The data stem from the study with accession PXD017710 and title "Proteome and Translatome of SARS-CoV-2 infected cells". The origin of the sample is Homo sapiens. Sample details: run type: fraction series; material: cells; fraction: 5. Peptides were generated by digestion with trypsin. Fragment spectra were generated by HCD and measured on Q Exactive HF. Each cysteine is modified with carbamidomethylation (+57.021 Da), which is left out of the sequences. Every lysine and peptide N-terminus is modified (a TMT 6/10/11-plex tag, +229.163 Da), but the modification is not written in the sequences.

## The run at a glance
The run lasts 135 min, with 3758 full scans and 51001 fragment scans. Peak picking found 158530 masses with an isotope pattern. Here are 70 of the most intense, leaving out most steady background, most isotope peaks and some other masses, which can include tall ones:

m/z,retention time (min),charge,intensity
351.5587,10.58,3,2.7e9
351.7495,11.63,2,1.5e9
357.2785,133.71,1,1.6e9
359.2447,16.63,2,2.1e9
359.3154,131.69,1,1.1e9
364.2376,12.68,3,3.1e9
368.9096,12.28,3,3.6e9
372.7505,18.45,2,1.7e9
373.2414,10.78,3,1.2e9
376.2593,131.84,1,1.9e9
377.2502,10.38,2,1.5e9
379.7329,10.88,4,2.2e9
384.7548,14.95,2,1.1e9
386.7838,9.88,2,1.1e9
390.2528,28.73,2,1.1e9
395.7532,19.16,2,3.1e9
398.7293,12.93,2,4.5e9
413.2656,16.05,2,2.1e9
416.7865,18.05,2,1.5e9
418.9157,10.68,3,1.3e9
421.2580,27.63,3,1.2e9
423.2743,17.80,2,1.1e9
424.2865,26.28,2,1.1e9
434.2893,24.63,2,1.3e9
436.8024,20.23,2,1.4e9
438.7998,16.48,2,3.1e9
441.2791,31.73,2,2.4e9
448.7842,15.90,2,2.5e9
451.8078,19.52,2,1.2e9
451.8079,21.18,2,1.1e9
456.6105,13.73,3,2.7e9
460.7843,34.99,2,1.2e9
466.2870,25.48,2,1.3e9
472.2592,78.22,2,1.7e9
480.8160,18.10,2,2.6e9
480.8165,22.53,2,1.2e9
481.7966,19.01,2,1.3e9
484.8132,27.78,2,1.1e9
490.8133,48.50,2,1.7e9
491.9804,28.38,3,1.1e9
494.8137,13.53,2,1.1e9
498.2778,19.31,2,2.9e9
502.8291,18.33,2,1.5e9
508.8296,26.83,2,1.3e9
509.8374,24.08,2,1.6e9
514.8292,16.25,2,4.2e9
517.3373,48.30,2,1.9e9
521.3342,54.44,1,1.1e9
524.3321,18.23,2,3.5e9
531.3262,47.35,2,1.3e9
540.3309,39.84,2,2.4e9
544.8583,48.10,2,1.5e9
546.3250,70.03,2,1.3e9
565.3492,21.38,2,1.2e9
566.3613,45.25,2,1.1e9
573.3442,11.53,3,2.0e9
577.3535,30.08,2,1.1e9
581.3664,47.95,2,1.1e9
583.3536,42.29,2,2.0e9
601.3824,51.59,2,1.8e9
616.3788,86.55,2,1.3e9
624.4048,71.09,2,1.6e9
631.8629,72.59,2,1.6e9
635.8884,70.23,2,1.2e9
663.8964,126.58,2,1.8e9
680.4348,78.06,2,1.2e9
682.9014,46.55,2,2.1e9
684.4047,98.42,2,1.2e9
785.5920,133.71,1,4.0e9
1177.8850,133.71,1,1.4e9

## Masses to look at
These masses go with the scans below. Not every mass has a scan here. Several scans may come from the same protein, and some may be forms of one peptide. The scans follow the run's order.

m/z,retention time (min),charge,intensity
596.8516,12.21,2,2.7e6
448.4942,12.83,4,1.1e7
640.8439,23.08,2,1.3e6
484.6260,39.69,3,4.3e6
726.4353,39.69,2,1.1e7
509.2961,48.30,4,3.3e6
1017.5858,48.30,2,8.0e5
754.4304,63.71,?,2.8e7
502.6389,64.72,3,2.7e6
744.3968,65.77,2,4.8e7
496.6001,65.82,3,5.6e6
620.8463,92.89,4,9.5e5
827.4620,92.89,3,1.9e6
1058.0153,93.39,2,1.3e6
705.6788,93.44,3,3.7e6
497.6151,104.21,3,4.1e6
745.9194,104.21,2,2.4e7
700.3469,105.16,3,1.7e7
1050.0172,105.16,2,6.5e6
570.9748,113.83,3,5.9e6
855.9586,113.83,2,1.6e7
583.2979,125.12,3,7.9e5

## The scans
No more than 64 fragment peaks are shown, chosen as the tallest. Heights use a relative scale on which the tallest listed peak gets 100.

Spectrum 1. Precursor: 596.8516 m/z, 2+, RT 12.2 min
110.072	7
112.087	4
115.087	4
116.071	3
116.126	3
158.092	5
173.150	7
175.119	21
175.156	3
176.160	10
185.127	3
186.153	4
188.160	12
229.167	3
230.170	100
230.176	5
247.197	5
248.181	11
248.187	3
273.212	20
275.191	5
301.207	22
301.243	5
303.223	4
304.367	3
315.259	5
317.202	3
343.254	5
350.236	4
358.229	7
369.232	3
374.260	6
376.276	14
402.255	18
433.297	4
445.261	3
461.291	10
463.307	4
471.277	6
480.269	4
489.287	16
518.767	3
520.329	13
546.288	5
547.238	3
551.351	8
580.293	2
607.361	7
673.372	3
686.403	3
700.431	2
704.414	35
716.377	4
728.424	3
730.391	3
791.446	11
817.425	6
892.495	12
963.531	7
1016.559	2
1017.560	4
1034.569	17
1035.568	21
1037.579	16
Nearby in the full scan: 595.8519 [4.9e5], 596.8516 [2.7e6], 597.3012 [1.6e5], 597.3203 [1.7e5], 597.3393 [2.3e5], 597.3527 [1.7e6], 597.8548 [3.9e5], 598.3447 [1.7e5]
Peptide matches: {"ATSPSGSK": "very high"}
From: Mitotic spindle assembly checkpoint protein MAD1 (MAD1L1, Q9Y6D9)
Peaks accounted for: 230.17 (whole tag) | 273.21 (a1) | 301.21 (b1) | 374.26 (a2) | 376.28 (y1) | 402.26 (b2) | 461.29 (a3) | 463.31 (y2) | 471.28 (b3-H2O) | 489.29 (b3) | 520.33 (y3) | 607.36 (y4) | 673.37 (b5) | 686.40 (y5-H2O) | 704.41 (y5) | 730.39 (b6) | 791.45 (y6) | 817.43 (b7) | 892.50 (y7)

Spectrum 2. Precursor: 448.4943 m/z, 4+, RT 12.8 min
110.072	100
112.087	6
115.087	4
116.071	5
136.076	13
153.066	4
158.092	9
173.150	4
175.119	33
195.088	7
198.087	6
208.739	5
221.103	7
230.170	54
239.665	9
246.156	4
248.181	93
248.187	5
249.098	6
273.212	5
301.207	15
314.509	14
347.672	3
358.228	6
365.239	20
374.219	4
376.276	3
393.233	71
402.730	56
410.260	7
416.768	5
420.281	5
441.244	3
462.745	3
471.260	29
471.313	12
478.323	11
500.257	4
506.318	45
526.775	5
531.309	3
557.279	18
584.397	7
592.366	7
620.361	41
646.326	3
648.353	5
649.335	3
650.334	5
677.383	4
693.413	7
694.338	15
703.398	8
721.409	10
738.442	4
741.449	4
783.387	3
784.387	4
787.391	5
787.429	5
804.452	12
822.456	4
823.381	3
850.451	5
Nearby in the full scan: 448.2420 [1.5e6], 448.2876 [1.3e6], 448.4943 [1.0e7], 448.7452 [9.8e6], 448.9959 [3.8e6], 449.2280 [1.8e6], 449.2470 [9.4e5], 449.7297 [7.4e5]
Peptide matches: unassigned

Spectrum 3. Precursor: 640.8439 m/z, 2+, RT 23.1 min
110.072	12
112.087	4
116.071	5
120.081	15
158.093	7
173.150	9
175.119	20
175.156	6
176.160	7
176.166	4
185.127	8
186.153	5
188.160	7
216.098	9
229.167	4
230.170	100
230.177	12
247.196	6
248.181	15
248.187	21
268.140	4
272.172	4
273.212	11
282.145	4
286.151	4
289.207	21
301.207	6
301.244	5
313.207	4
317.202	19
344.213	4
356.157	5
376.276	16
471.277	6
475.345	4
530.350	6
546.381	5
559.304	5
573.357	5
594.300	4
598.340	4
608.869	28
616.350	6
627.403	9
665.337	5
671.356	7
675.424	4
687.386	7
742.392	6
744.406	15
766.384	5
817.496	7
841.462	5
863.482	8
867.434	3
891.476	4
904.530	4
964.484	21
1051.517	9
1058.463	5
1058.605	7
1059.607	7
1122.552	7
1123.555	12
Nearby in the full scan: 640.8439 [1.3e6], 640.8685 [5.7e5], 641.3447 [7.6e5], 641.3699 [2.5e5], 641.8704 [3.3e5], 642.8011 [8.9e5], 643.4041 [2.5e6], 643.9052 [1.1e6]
Peptide matches: {"SPTTAGFSQR": "very high"}
From: C-Jun-amino-terminal kinase-interacting protein 3 (MAPK8IP3, Q9UPT6)
Peaks accounted for: 112.09 (imm. R-NH3) | 120.08 (imm. F) | 158.09 (y1-NH3) | 175.12 (y1) | 230.17 (whole tag) | 286.15 (y2-NH3) | 289.21 (a1) | 317.20 (b1) | 594.30 (y5) | 598.34 (b4-H2O) | 616.35 (b4) | 665.34 (y6) | 687.39 (b5) | 744.41 (b6) | 766.38 (y7) | 863.48 (a7) | 867.43 (y8) | 891.48 (b7) | 964.48 (y9)

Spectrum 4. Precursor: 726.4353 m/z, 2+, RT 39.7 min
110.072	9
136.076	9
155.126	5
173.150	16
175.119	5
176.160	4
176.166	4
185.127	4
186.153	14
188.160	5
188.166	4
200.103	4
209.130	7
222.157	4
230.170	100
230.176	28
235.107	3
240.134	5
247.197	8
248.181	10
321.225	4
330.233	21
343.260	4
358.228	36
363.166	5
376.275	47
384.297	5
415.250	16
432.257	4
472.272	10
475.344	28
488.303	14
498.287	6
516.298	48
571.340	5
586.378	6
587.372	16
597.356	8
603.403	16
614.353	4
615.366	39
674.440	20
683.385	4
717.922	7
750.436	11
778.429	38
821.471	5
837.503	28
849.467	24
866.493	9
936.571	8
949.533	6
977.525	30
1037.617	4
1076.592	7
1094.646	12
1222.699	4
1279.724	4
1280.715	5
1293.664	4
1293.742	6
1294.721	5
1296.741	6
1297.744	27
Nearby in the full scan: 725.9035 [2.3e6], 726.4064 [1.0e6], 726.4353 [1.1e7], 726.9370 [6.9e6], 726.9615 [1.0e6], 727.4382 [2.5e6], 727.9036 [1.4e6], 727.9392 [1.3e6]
Peptide matches: {"QGTVYAQVK": "very high"}
From: Mitochondrial import inner membrane translocase subunit Tim21 (TIMM21, Q9BVV7)
Peaks accounted for: 136.08 (imm. Y) | 200.10 (int AQ) | 230.17 (whole tag) | 235.11 (int YA) | 330.23 (a1) | 358.23 (b1) | 363.17 (int YAQ) | 376.28 (y1) | 415.25 (b2) | 475.34 (y2) | 488.30 (a3) | 498.29 (b3-H2O) | 516.30 (b3) | 586.38 (y3-NH3) | 587.37 (a4) | 597.36 (b4-H2O) | 603.40 (y3) | 615.37 (b4) | 674.44 (y4) | 717.92 (parent-NH3++) | 750.44 (a5) | 778.43 (b5) | 821.47 (a6) | 837.50 (y5) | 849.47 (b6) | 936.57 (y6) | 949.53 (a7) | 977.53 (b7) | 1037.62 (y7) | 1076.59 (b8) | 1094.65 (y8)

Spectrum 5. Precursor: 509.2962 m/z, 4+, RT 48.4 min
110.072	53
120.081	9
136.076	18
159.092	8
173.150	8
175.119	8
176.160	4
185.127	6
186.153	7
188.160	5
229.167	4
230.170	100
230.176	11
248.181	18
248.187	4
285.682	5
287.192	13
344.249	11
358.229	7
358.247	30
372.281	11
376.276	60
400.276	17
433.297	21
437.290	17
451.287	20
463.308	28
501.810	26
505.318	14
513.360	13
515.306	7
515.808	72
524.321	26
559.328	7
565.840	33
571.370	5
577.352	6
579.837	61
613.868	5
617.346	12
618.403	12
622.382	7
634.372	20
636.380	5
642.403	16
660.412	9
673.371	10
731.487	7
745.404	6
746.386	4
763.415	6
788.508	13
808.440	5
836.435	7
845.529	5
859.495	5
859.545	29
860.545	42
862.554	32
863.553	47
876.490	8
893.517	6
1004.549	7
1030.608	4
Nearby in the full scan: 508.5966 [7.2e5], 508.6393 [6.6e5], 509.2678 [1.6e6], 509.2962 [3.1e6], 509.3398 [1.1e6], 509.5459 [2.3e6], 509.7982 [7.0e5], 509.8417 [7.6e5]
Peptide matches: {"QKWEQIEGNSK": "very high"}
From: Polypeptide N-acetylgalactosaminyltransferase 2 (GALNT2, Q10471)
Peaks accounted for: 159.09 (imm. W) | 230.17 (whole tag) | 358.23 (b1) | 358.25 (b2++) | 376.28 (y1) | 451.29 (b3++) | 463.31 (y2) | 515.81 (b4++) | 577.35 (y3) | 579.84 (b5++) | 617.35 (y4-NH3) | 634.37 (y4) | 636.38 (b6++) | 745.40 (y5-H2O) | 746.39 (y5-NH3) | 763.42 (y5) | 1004.55 (y7) | 1030.61 (b4)

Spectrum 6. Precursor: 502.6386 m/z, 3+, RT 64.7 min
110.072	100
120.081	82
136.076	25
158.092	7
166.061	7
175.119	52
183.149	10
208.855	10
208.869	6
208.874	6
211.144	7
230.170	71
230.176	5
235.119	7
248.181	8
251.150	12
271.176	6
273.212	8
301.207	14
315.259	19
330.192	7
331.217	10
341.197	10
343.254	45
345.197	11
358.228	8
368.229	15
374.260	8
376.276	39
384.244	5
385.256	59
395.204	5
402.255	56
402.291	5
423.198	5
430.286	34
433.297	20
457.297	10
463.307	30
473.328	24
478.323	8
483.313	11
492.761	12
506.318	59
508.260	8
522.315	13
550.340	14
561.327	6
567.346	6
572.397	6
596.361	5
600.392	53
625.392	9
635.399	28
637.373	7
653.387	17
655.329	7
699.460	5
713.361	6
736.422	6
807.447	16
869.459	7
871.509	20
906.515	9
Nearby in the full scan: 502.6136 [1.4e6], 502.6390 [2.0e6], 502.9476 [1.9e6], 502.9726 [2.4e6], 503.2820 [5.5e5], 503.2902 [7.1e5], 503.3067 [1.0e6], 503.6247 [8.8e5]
Peptide matches: {"ATVVVGDLHPLR": "very high"}
From: Ribosome biogenesis protein SLX9 homolog (SLX9, Q9NSI2)
Peaks accounted for: 110.07 (imm. H) | 158.09 (y1-NH3) | 175.12 (y1) | 183.15 (int PL-CO) | 211.14 (int PL) | 230.17 (whole tag) | 235.12 (int HP) | 251.15 (int LH) | 271.18 (y2-NH3) | 273.21 (a1) | 301.21 (b1) | 368.23 (y3-NH3) | 374.26 (a2) | 384.24 (b2-H2O) | 385.26 (y3) | 402.26 (b2) | 423.20 (int GDLH) | 473.33 (a3) | 483.31 (b3-H2O) | 522.32 (y4) | 561.33 (b9++) | 572.40 (a4) | 600.39 (b4) | 635.40 (y5) | 699.46 (b5) | 807.45 (y7) | 871.51 (b7) | 906.52 (y8)
Further peaks fit a co-eluting peptide: IYFTDSSSK, charge 3, m/z 502.61; its peaks: 376.28 (y1) | 463.31 (y2) | 506.32 (b2) | 550.34 (y3) | 637.37 (y4) | 653.39 (b3) | 869.46 (b5)

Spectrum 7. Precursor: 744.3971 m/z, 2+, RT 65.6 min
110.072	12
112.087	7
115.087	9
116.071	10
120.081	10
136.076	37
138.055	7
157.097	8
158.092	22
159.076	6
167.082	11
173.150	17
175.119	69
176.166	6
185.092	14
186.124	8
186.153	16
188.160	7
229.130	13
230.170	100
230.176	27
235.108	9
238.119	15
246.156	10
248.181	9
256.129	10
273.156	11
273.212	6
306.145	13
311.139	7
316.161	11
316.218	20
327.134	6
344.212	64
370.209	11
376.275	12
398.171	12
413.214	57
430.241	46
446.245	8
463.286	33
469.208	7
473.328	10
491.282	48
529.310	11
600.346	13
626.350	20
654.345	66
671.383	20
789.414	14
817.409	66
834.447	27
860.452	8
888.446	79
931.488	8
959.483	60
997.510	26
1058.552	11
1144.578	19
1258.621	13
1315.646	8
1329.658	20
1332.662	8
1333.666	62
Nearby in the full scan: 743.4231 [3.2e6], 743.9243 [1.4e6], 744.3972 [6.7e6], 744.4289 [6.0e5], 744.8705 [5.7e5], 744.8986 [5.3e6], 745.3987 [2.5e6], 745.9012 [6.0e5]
Peptide matches: {"NFYYAAVPSAR": "very high"}
From: Polypeptide N-acetylgalactosaminyltransferase 2 (GALNT2, Q10471)
Peaks accounted for: 112.09 (imm. R-NH3) | 120.08 (imm. F) | 136.08 (imm. Y) | 157.10 (int PS-CO) | 158.09 (y1-NH3) | 159.08 (int SA) | 167.08 (int PS-H2O) | 175.12 (y1) | 185.09 (int PS) | 229.13 (y2-NH3) | 230.17 (whole tag) | 235.11 (int YA) | 238.12 (int PSA-H2O) | 246.16 (y2) | 256.13 (int PSA) | 306.15 (int YAA) | 311.14 (int FY) | 316.16 (y3-NH3) | 316.22 (a1) | 327.13 (int YY) | 344.21 (b1) | 398.17 (int YYA) | 413.21 (y4-NH3) | 430.24 (y4) | 463.29 (a2) | 469.21 (int YYAA) | 491.28 (b2) | 529.31 (y5) | 600.35 (y6) | 626.35 (a3) | 654.35 (b3) | 671.38 (y7) | 789.41 (a4) | 817.41 (b4) | 834.45 (y8) | 860.45 (a5) | 888.45 (b5) | 931.49 (a6) | 959.48 (b6) | 997.51 (y9) | 1058.55 (b7) | 1144.58 (y10)

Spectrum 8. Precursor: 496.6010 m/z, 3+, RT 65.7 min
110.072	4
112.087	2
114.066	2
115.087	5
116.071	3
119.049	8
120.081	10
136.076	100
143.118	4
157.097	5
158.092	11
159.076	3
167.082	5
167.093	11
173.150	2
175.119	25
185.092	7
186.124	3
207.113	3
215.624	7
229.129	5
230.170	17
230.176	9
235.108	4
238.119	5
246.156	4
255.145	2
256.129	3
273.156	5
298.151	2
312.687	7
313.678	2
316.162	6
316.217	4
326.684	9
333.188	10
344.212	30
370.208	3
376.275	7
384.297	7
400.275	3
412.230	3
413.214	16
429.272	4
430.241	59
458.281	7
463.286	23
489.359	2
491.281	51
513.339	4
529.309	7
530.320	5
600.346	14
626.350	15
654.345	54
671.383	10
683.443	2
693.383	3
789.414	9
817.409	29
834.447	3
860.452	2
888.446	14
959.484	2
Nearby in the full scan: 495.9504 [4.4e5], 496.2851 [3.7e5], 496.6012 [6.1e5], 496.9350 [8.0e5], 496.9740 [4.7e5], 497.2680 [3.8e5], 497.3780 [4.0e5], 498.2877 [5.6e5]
The same neutral mass as scan 7, in a different charge state and at about the same time. The peaks in common include that scan's b6, y1, y2, y4, y5, y6, y7 and y8.
Peptide matches: {"NFYYAAVPSAR": "very high"}
From: Polypeptide N-acetylgalactosaminyltransferase 2 (GALNT2, Q10471)
Peaks accounted for: 112.09 (imm. R-NH3) | 120.08 (imm. F) | 136.08 (imm. Y) | 157.10 (int PS-CO) | 158.09 (y1-NH3) | 159.08 (int SA) | 167.08 (int PS-H2O) | 175.12 (y1) | 185.09 (int PS) | 207.11 (y4-NH3++) | 215.62 (y4++) | 229.13 (y2-NH3) | 230.17 (whole tag) | 235.11 (int YA) | 238.12 (int PSA-H2O) | 246.16 (y2) | 256.13 (int PSA) | 316.16 (y3-NH3) | 316.22 (a1) | 333.19 (y3) | 344.21 (b1) | 412.23 (y4-H2O) | 413.21 (y4-NH3) | 430.24 (y4) | 463.29 (a2) | 491.28 (b2) | 529.31 (y5) | 600.35 (y6) | 626.35 (a3) | 654.35 (b3) | 671.38 (y7) | 789.41 (a4) | 817.41 (b4) | 834.45 (y8) | 860.45 (a5) | 888.45 (b5) | 959.48 (b6)

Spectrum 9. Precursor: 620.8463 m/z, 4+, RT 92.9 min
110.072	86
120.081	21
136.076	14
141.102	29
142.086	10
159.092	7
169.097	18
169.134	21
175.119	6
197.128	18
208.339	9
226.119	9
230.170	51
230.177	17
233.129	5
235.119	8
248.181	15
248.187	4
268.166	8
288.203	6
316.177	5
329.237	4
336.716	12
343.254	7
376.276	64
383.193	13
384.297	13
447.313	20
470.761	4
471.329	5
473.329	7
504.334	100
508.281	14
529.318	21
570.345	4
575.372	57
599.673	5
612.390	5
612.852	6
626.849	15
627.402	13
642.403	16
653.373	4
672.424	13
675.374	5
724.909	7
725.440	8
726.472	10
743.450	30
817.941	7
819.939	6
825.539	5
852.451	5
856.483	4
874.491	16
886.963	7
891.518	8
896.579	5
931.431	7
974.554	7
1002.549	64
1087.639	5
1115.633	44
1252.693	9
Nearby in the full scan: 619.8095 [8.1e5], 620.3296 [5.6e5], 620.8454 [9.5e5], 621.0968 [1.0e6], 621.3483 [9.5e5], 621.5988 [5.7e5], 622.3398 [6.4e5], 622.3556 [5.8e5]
Peptide matches: {"LGELTMQLHPVADSSPAGAK": "very high"}
From: BPTF-associated chromatin complex component 1 (BACC1, Q8IXM2)
Peaks accounted for: 110.07 (imm. H) | 141.10 (int PA-CO) | 169.10 (int PA) | 169.13 (int PV-CO) | 197.13 (int PV) | 226.12 (int PAG) | 230.17 (whole tag) | 235.12 (int HP) | 268.17 (int PVA) | 336.72 (y5++) | 343.25 (b1) | 376.28 (y1) | 383.19 (int PVAD) | 447.31 (y2) | 504.33 (y3) | 529.32 (b3) | 575.37 (y4) | 626.85 (b9++) | 642.40 (b4) | 672.42 (y5) | 675.37 (b10++) | 724.91 (b11++) | 725.44 (b5-H2O) | 743.45 (b5) | 817.94 (b13++) | 852.45 (b14-H2O++) | 856.48 (b6-H2O) | 874.49 (b6) | 974.55 (a7) | 1002.55 (b7) | 1087.64 (a8) | 1115.63 (b8) | 1252.69 (b9)

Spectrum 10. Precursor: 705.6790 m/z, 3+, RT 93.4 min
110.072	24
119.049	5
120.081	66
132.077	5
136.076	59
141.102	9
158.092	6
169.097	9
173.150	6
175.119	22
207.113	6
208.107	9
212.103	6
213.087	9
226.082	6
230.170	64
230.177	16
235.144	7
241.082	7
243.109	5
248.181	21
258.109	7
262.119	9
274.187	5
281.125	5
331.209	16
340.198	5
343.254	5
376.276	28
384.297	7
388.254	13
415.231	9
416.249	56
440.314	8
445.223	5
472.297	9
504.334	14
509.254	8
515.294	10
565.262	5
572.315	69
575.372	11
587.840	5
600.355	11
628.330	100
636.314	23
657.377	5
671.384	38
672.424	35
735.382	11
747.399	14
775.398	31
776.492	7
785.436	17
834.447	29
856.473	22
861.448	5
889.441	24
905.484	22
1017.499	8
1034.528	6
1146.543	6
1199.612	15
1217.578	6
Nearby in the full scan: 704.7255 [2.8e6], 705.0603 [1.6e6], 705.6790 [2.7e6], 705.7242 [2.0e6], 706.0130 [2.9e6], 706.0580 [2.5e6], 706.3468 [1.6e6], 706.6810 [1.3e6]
Peptide matches: {"WPDFNQEAYVGGTM[Oxidation]VR": "very high"}
From: Polypeptide N-acetylgalactosaminyltransferase 2 (GALNT2, Q10471)
Peaks accounted for: 120.08 (imm. F) | 136.08 (imm. Y) | 158.09 (y1-NH3) | 175.12 (y1) | 230.17 (whole tag) | 274.19 (y2) | 388.25 (a1) | 416.25 (b1) | 515.29 (y5-CH4SO) | 572.32 (y6-CH4SO) | 628.33 (b3) | 636.31 (y6) | 671.38 (y7-CH4SO) | 735.38 (y7) | 747.40 (a4) | 775.40 (b4) | 834.45 (y8-CH4SO) | 861.45 (a5) | 889.44 (b5) | 905.48 (y9-CH4SO) | 1017.50 (b6) | 1034.53 (y10-CH4SO) | 1146.54 (b7) | 1217.58 (b8)

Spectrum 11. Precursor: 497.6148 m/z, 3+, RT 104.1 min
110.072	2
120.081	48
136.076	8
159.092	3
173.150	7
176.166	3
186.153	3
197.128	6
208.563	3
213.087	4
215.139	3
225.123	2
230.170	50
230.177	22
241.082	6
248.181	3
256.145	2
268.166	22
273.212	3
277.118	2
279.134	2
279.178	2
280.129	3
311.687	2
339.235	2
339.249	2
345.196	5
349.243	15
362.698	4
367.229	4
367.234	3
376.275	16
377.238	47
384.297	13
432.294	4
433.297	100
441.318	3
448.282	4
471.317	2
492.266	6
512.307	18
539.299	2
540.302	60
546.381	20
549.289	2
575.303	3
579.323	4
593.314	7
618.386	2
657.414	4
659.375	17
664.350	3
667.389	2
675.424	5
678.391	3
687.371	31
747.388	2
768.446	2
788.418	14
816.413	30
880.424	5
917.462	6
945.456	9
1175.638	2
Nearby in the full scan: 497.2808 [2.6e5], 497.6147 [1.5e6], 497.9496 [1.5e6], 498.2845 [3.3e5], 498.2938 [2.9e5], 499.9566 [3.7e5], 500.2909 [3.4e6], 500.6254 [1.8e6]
Peptide matches: {"FYFEELGK": "very high"}
From: Polypeptide N-acetylgalactosaminyltransferase 2 (GALNT2, Q10471)
Peaks accounted for: 120.08 (imm. F) | 136.08 (imm. Y) | 230.17 (whole tag) | 277.12 (int FE) | 349.24 (a1) | 376.28 (y1) | 377.24 (b1) | 433.30 (y2) | 512.31 (a2) | 540.30 (b2) | 546.38 (y3) | 549.29 (y7-NH3++) | 657.41 (y4-H2O) | 659.38 (a3) | 675.42 (y4) | 687.37 (b3) | 788.42 (a4) | 816.41 (b4) | 917.46 (a5) | 945.46 (b5)

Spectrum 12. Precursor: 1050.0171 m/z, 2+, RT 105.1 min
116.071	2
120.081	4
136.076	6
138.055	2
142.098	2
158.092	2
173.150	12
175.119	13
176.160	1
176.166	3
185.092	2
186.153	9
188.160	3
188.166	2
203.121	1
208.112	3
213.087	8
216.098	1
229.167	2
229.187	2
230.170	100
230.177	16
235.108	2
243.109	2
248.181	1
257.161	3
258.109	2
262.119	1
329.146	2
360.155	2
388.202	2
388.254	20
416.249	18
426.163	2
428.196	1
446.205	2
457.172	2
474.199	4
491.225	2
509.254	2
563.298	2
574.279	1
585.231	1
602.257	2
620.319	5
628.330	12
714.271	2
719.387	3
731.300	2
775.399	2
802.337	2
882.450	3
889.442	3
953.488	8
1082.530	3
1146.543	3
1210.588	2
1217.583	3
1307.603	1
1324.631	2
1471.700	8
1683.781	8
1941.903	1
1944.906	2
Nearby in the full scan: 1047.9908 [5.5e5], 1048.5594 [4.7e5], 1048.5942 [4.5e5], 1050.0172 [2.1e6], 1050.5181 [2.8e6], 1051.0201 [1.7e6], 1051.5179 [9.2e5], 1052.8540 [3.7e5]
Relative to scan 10, this peptide measures about 16.00 Da lighter. Shared peaks include that scan's b1, b3, b4, b5, b7, b8 and y1. Shifted by that mass: that scan's y6 to 620.32, y7 to 719.39.
Peptide matches: {"WPDFNQEAYVGGTMVR": "very high"}
From: Polypeptide N-acetylgalactosaminyltransferase 2 (GALNT2, Q10471)
Peaks accounted for: 120.08 (imm. F) | 136.08 (imm. Y) | 158.09 (y1-NH3) | 175.12 (y1) | 216.10 (int GGT) | 230.17 (whole tag) | 257.16 (y2-NH3) | 329.15 (int QEA) | 360.16 (int PDF) | 388.20 (y3-NH3) | 388.25 (a1) | 416.25 (b1) | 474.20 (int PDFN) | 563.30 (y5) | 602.26 (int PDFNQ) | 620.32 (y6) | 628.33 (b3) | 719.39 (y7) | 731.30 (int PDFNQE) | 775.40 (b4) | 882.45 (y8) | 889.44 (b5) | 953.49 (y9) | 1082.53 (y10) | 1146.54 (b7) | 1210.59 (y11) | 1217.58 (b8) | 1307.60 (y12-NH3) | 1324.63 (y12) | 1471.70 (y13) | 1683.78 (y15)

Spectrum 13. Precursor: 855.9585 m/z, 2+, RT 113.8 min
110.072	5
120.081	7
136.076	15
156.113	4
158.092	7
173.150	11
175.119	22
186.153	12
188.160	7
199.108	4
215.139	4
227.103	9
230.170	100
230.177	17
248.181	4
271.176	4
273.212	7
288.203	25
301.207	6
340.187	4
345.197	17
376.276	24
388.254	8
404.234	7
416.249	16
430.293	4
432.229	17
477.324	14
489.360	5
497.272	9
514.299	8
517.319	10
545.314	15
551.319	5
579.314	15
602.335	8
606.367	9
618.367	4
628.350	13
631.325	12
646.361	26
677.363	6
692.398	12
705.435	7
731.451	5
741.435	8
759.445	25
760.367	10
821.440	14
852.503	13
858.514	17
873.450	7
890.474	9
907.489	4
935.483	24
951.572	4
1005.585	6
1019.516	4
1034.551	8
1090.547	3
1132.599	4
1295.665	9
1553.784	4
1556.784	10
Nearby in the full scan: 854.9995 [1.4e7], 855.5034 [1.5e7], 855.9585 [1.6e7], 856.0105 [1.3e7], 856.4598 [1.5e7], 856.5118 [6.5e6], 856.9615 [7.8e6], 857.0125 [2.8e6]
Peptide matches: {"WYLENVYPELR": "very high"}
From: Polypeptide N-acetylgalactosaminyltransferase 2 (GALNT2, Q10471)
Peaks accounted for: 136.08 (imm. Y) | 158.09 (y1-NH3) | 175.12 (y1) | 230.17 (whole tag) | 271.18 (y2-NH3) | 288.20 (y2) | 340.19 (int PEL) | 388.25 (a1) | 416.25 (b1) | 497.27 (y4-NH3) | 514.30 (y4) | 551.32 (a2) | 579.31 (b2) | 677.36 (y5) | 692.40 (b3) | 821.44 (b4) | 873.45 (y7-NH3) | 890.47 (y7) | 907.49 (a5) | 935.48 (b5) | 1019.52 (y8) | 1034.55 (b6) | 1132.60 (y9) | 1295.67 (y10)

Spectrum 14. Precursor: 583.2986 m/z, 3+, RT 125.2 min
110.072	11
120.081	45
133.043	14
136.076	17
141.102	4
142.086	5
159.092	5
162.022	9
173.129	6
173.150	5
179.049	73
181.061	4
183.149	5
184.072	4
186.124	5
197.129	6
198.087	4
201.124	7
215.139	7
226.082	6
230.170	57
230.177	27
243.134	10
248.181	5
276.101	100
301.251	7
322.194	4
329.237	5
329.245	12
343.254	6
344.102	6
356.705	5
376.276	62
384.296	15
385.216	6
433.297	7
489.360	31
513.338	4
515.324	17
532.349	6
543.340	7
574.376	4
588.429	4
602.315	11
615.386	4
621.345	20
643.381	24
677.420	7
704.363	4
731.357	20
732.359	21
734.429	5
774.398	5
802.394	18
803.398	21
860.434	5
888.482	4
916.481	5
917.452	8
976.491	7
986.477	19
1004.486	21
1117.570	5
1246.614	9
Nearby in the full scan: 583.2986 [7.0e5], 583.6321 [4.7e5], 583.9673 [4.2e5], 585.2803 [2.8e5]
Peptide matches: {"VWQCGGSLEIIPC": "very high"}
From: Polypeptide N-acetylgalactosaminyltransferase 2 (GALNT2, Q10471)
Peaks accounted for: 133.04 (imm. C(cam)) | 159.09 (imm. W) | 179.05 (y1) | 230.17 (whole tag) | 276.10 (y2) | 329.24 (b1) | 515.32 (b2) | 615.39 (a3) | 643.38 (b3) | 803.40 (b4) | 860.43 (b5) | 917.45 (b6) | 976.49 (a7) | 986.48 (b7-H2O) | 1004.49 (b7) | 1117.57 (b8) | 1246.61 (b9)

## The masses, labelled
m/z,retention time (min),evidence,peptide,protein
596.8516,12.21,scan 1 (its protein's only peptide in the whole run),ATSPSGSK,MAD1L1 (rests on one peptide)
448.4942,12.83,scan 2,unassigned,-
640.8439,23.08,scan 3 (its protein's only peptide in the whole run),SPTTAGFSQR,MAPK8IP3 (rests on one peptide)
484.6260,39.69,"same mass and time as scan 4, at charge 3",QGTVYAQVK,TIMM21
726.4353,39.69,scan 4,QGTVYAQVK,TIMM21
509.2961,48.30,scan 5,QKWEQIEGNSK,GALNT2
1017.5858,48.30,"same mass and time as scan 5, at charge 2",QKWEQIEGNSK,GALNT2
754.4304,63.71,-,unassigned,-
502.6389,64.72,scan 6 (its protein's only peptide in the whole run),ATVVVGDLHPLR,SLX9 (rests on one peptide)
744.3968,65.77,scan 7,NFYYAAVPSAR,GALNT2
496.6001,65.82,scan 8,NFYYAAVPSAR,GALNT2
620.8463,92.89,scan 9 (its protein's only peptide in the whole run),LGELTMQLHPVADSSPAGAK,BACC1 (rests on one peptide)
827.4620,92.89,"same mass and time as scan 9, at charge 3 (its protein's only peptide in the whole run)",LGELTMQLHPVADSSPAGAK,BACC1 (rests on one peptide)
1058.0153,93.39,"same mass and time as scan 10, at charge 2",WPDFNQEAYVGGTM[Oxidation]VR,GALNT2
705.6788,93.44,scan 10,WPDFNQEAYVGGTM[Oxidation]VR,GALNT2
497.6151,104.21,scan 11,FYFEELGK,GALNT2
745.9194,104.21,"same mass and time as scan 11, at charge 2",FYFEELGK,GALNT2
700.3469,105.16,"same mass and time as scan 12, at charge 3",WPDFNQEAYVGGTMVR,GALNT2
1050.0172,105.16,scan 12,WPDFNQEAYVGGTMVR,GALNT2
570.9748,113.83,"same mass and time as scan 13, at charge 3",WYLENVYPELR,GALNT2
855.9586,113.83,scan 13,WYLENVYPELR,GALNT2
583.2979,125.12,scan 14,VWQCGGSLEIIPC,GALNT2

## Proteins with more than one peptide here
- Scans 5, 7, 8, 10, 11, 12, 13 and 14: 6 peptides of Polypeptide N-acetylgalactosaminyltransferase 2 (GALNT2, Q10471). These scans cover residues 78-93, 316-323, 342-354, 394-404, 428-438 and 520-530 of its 571 residues.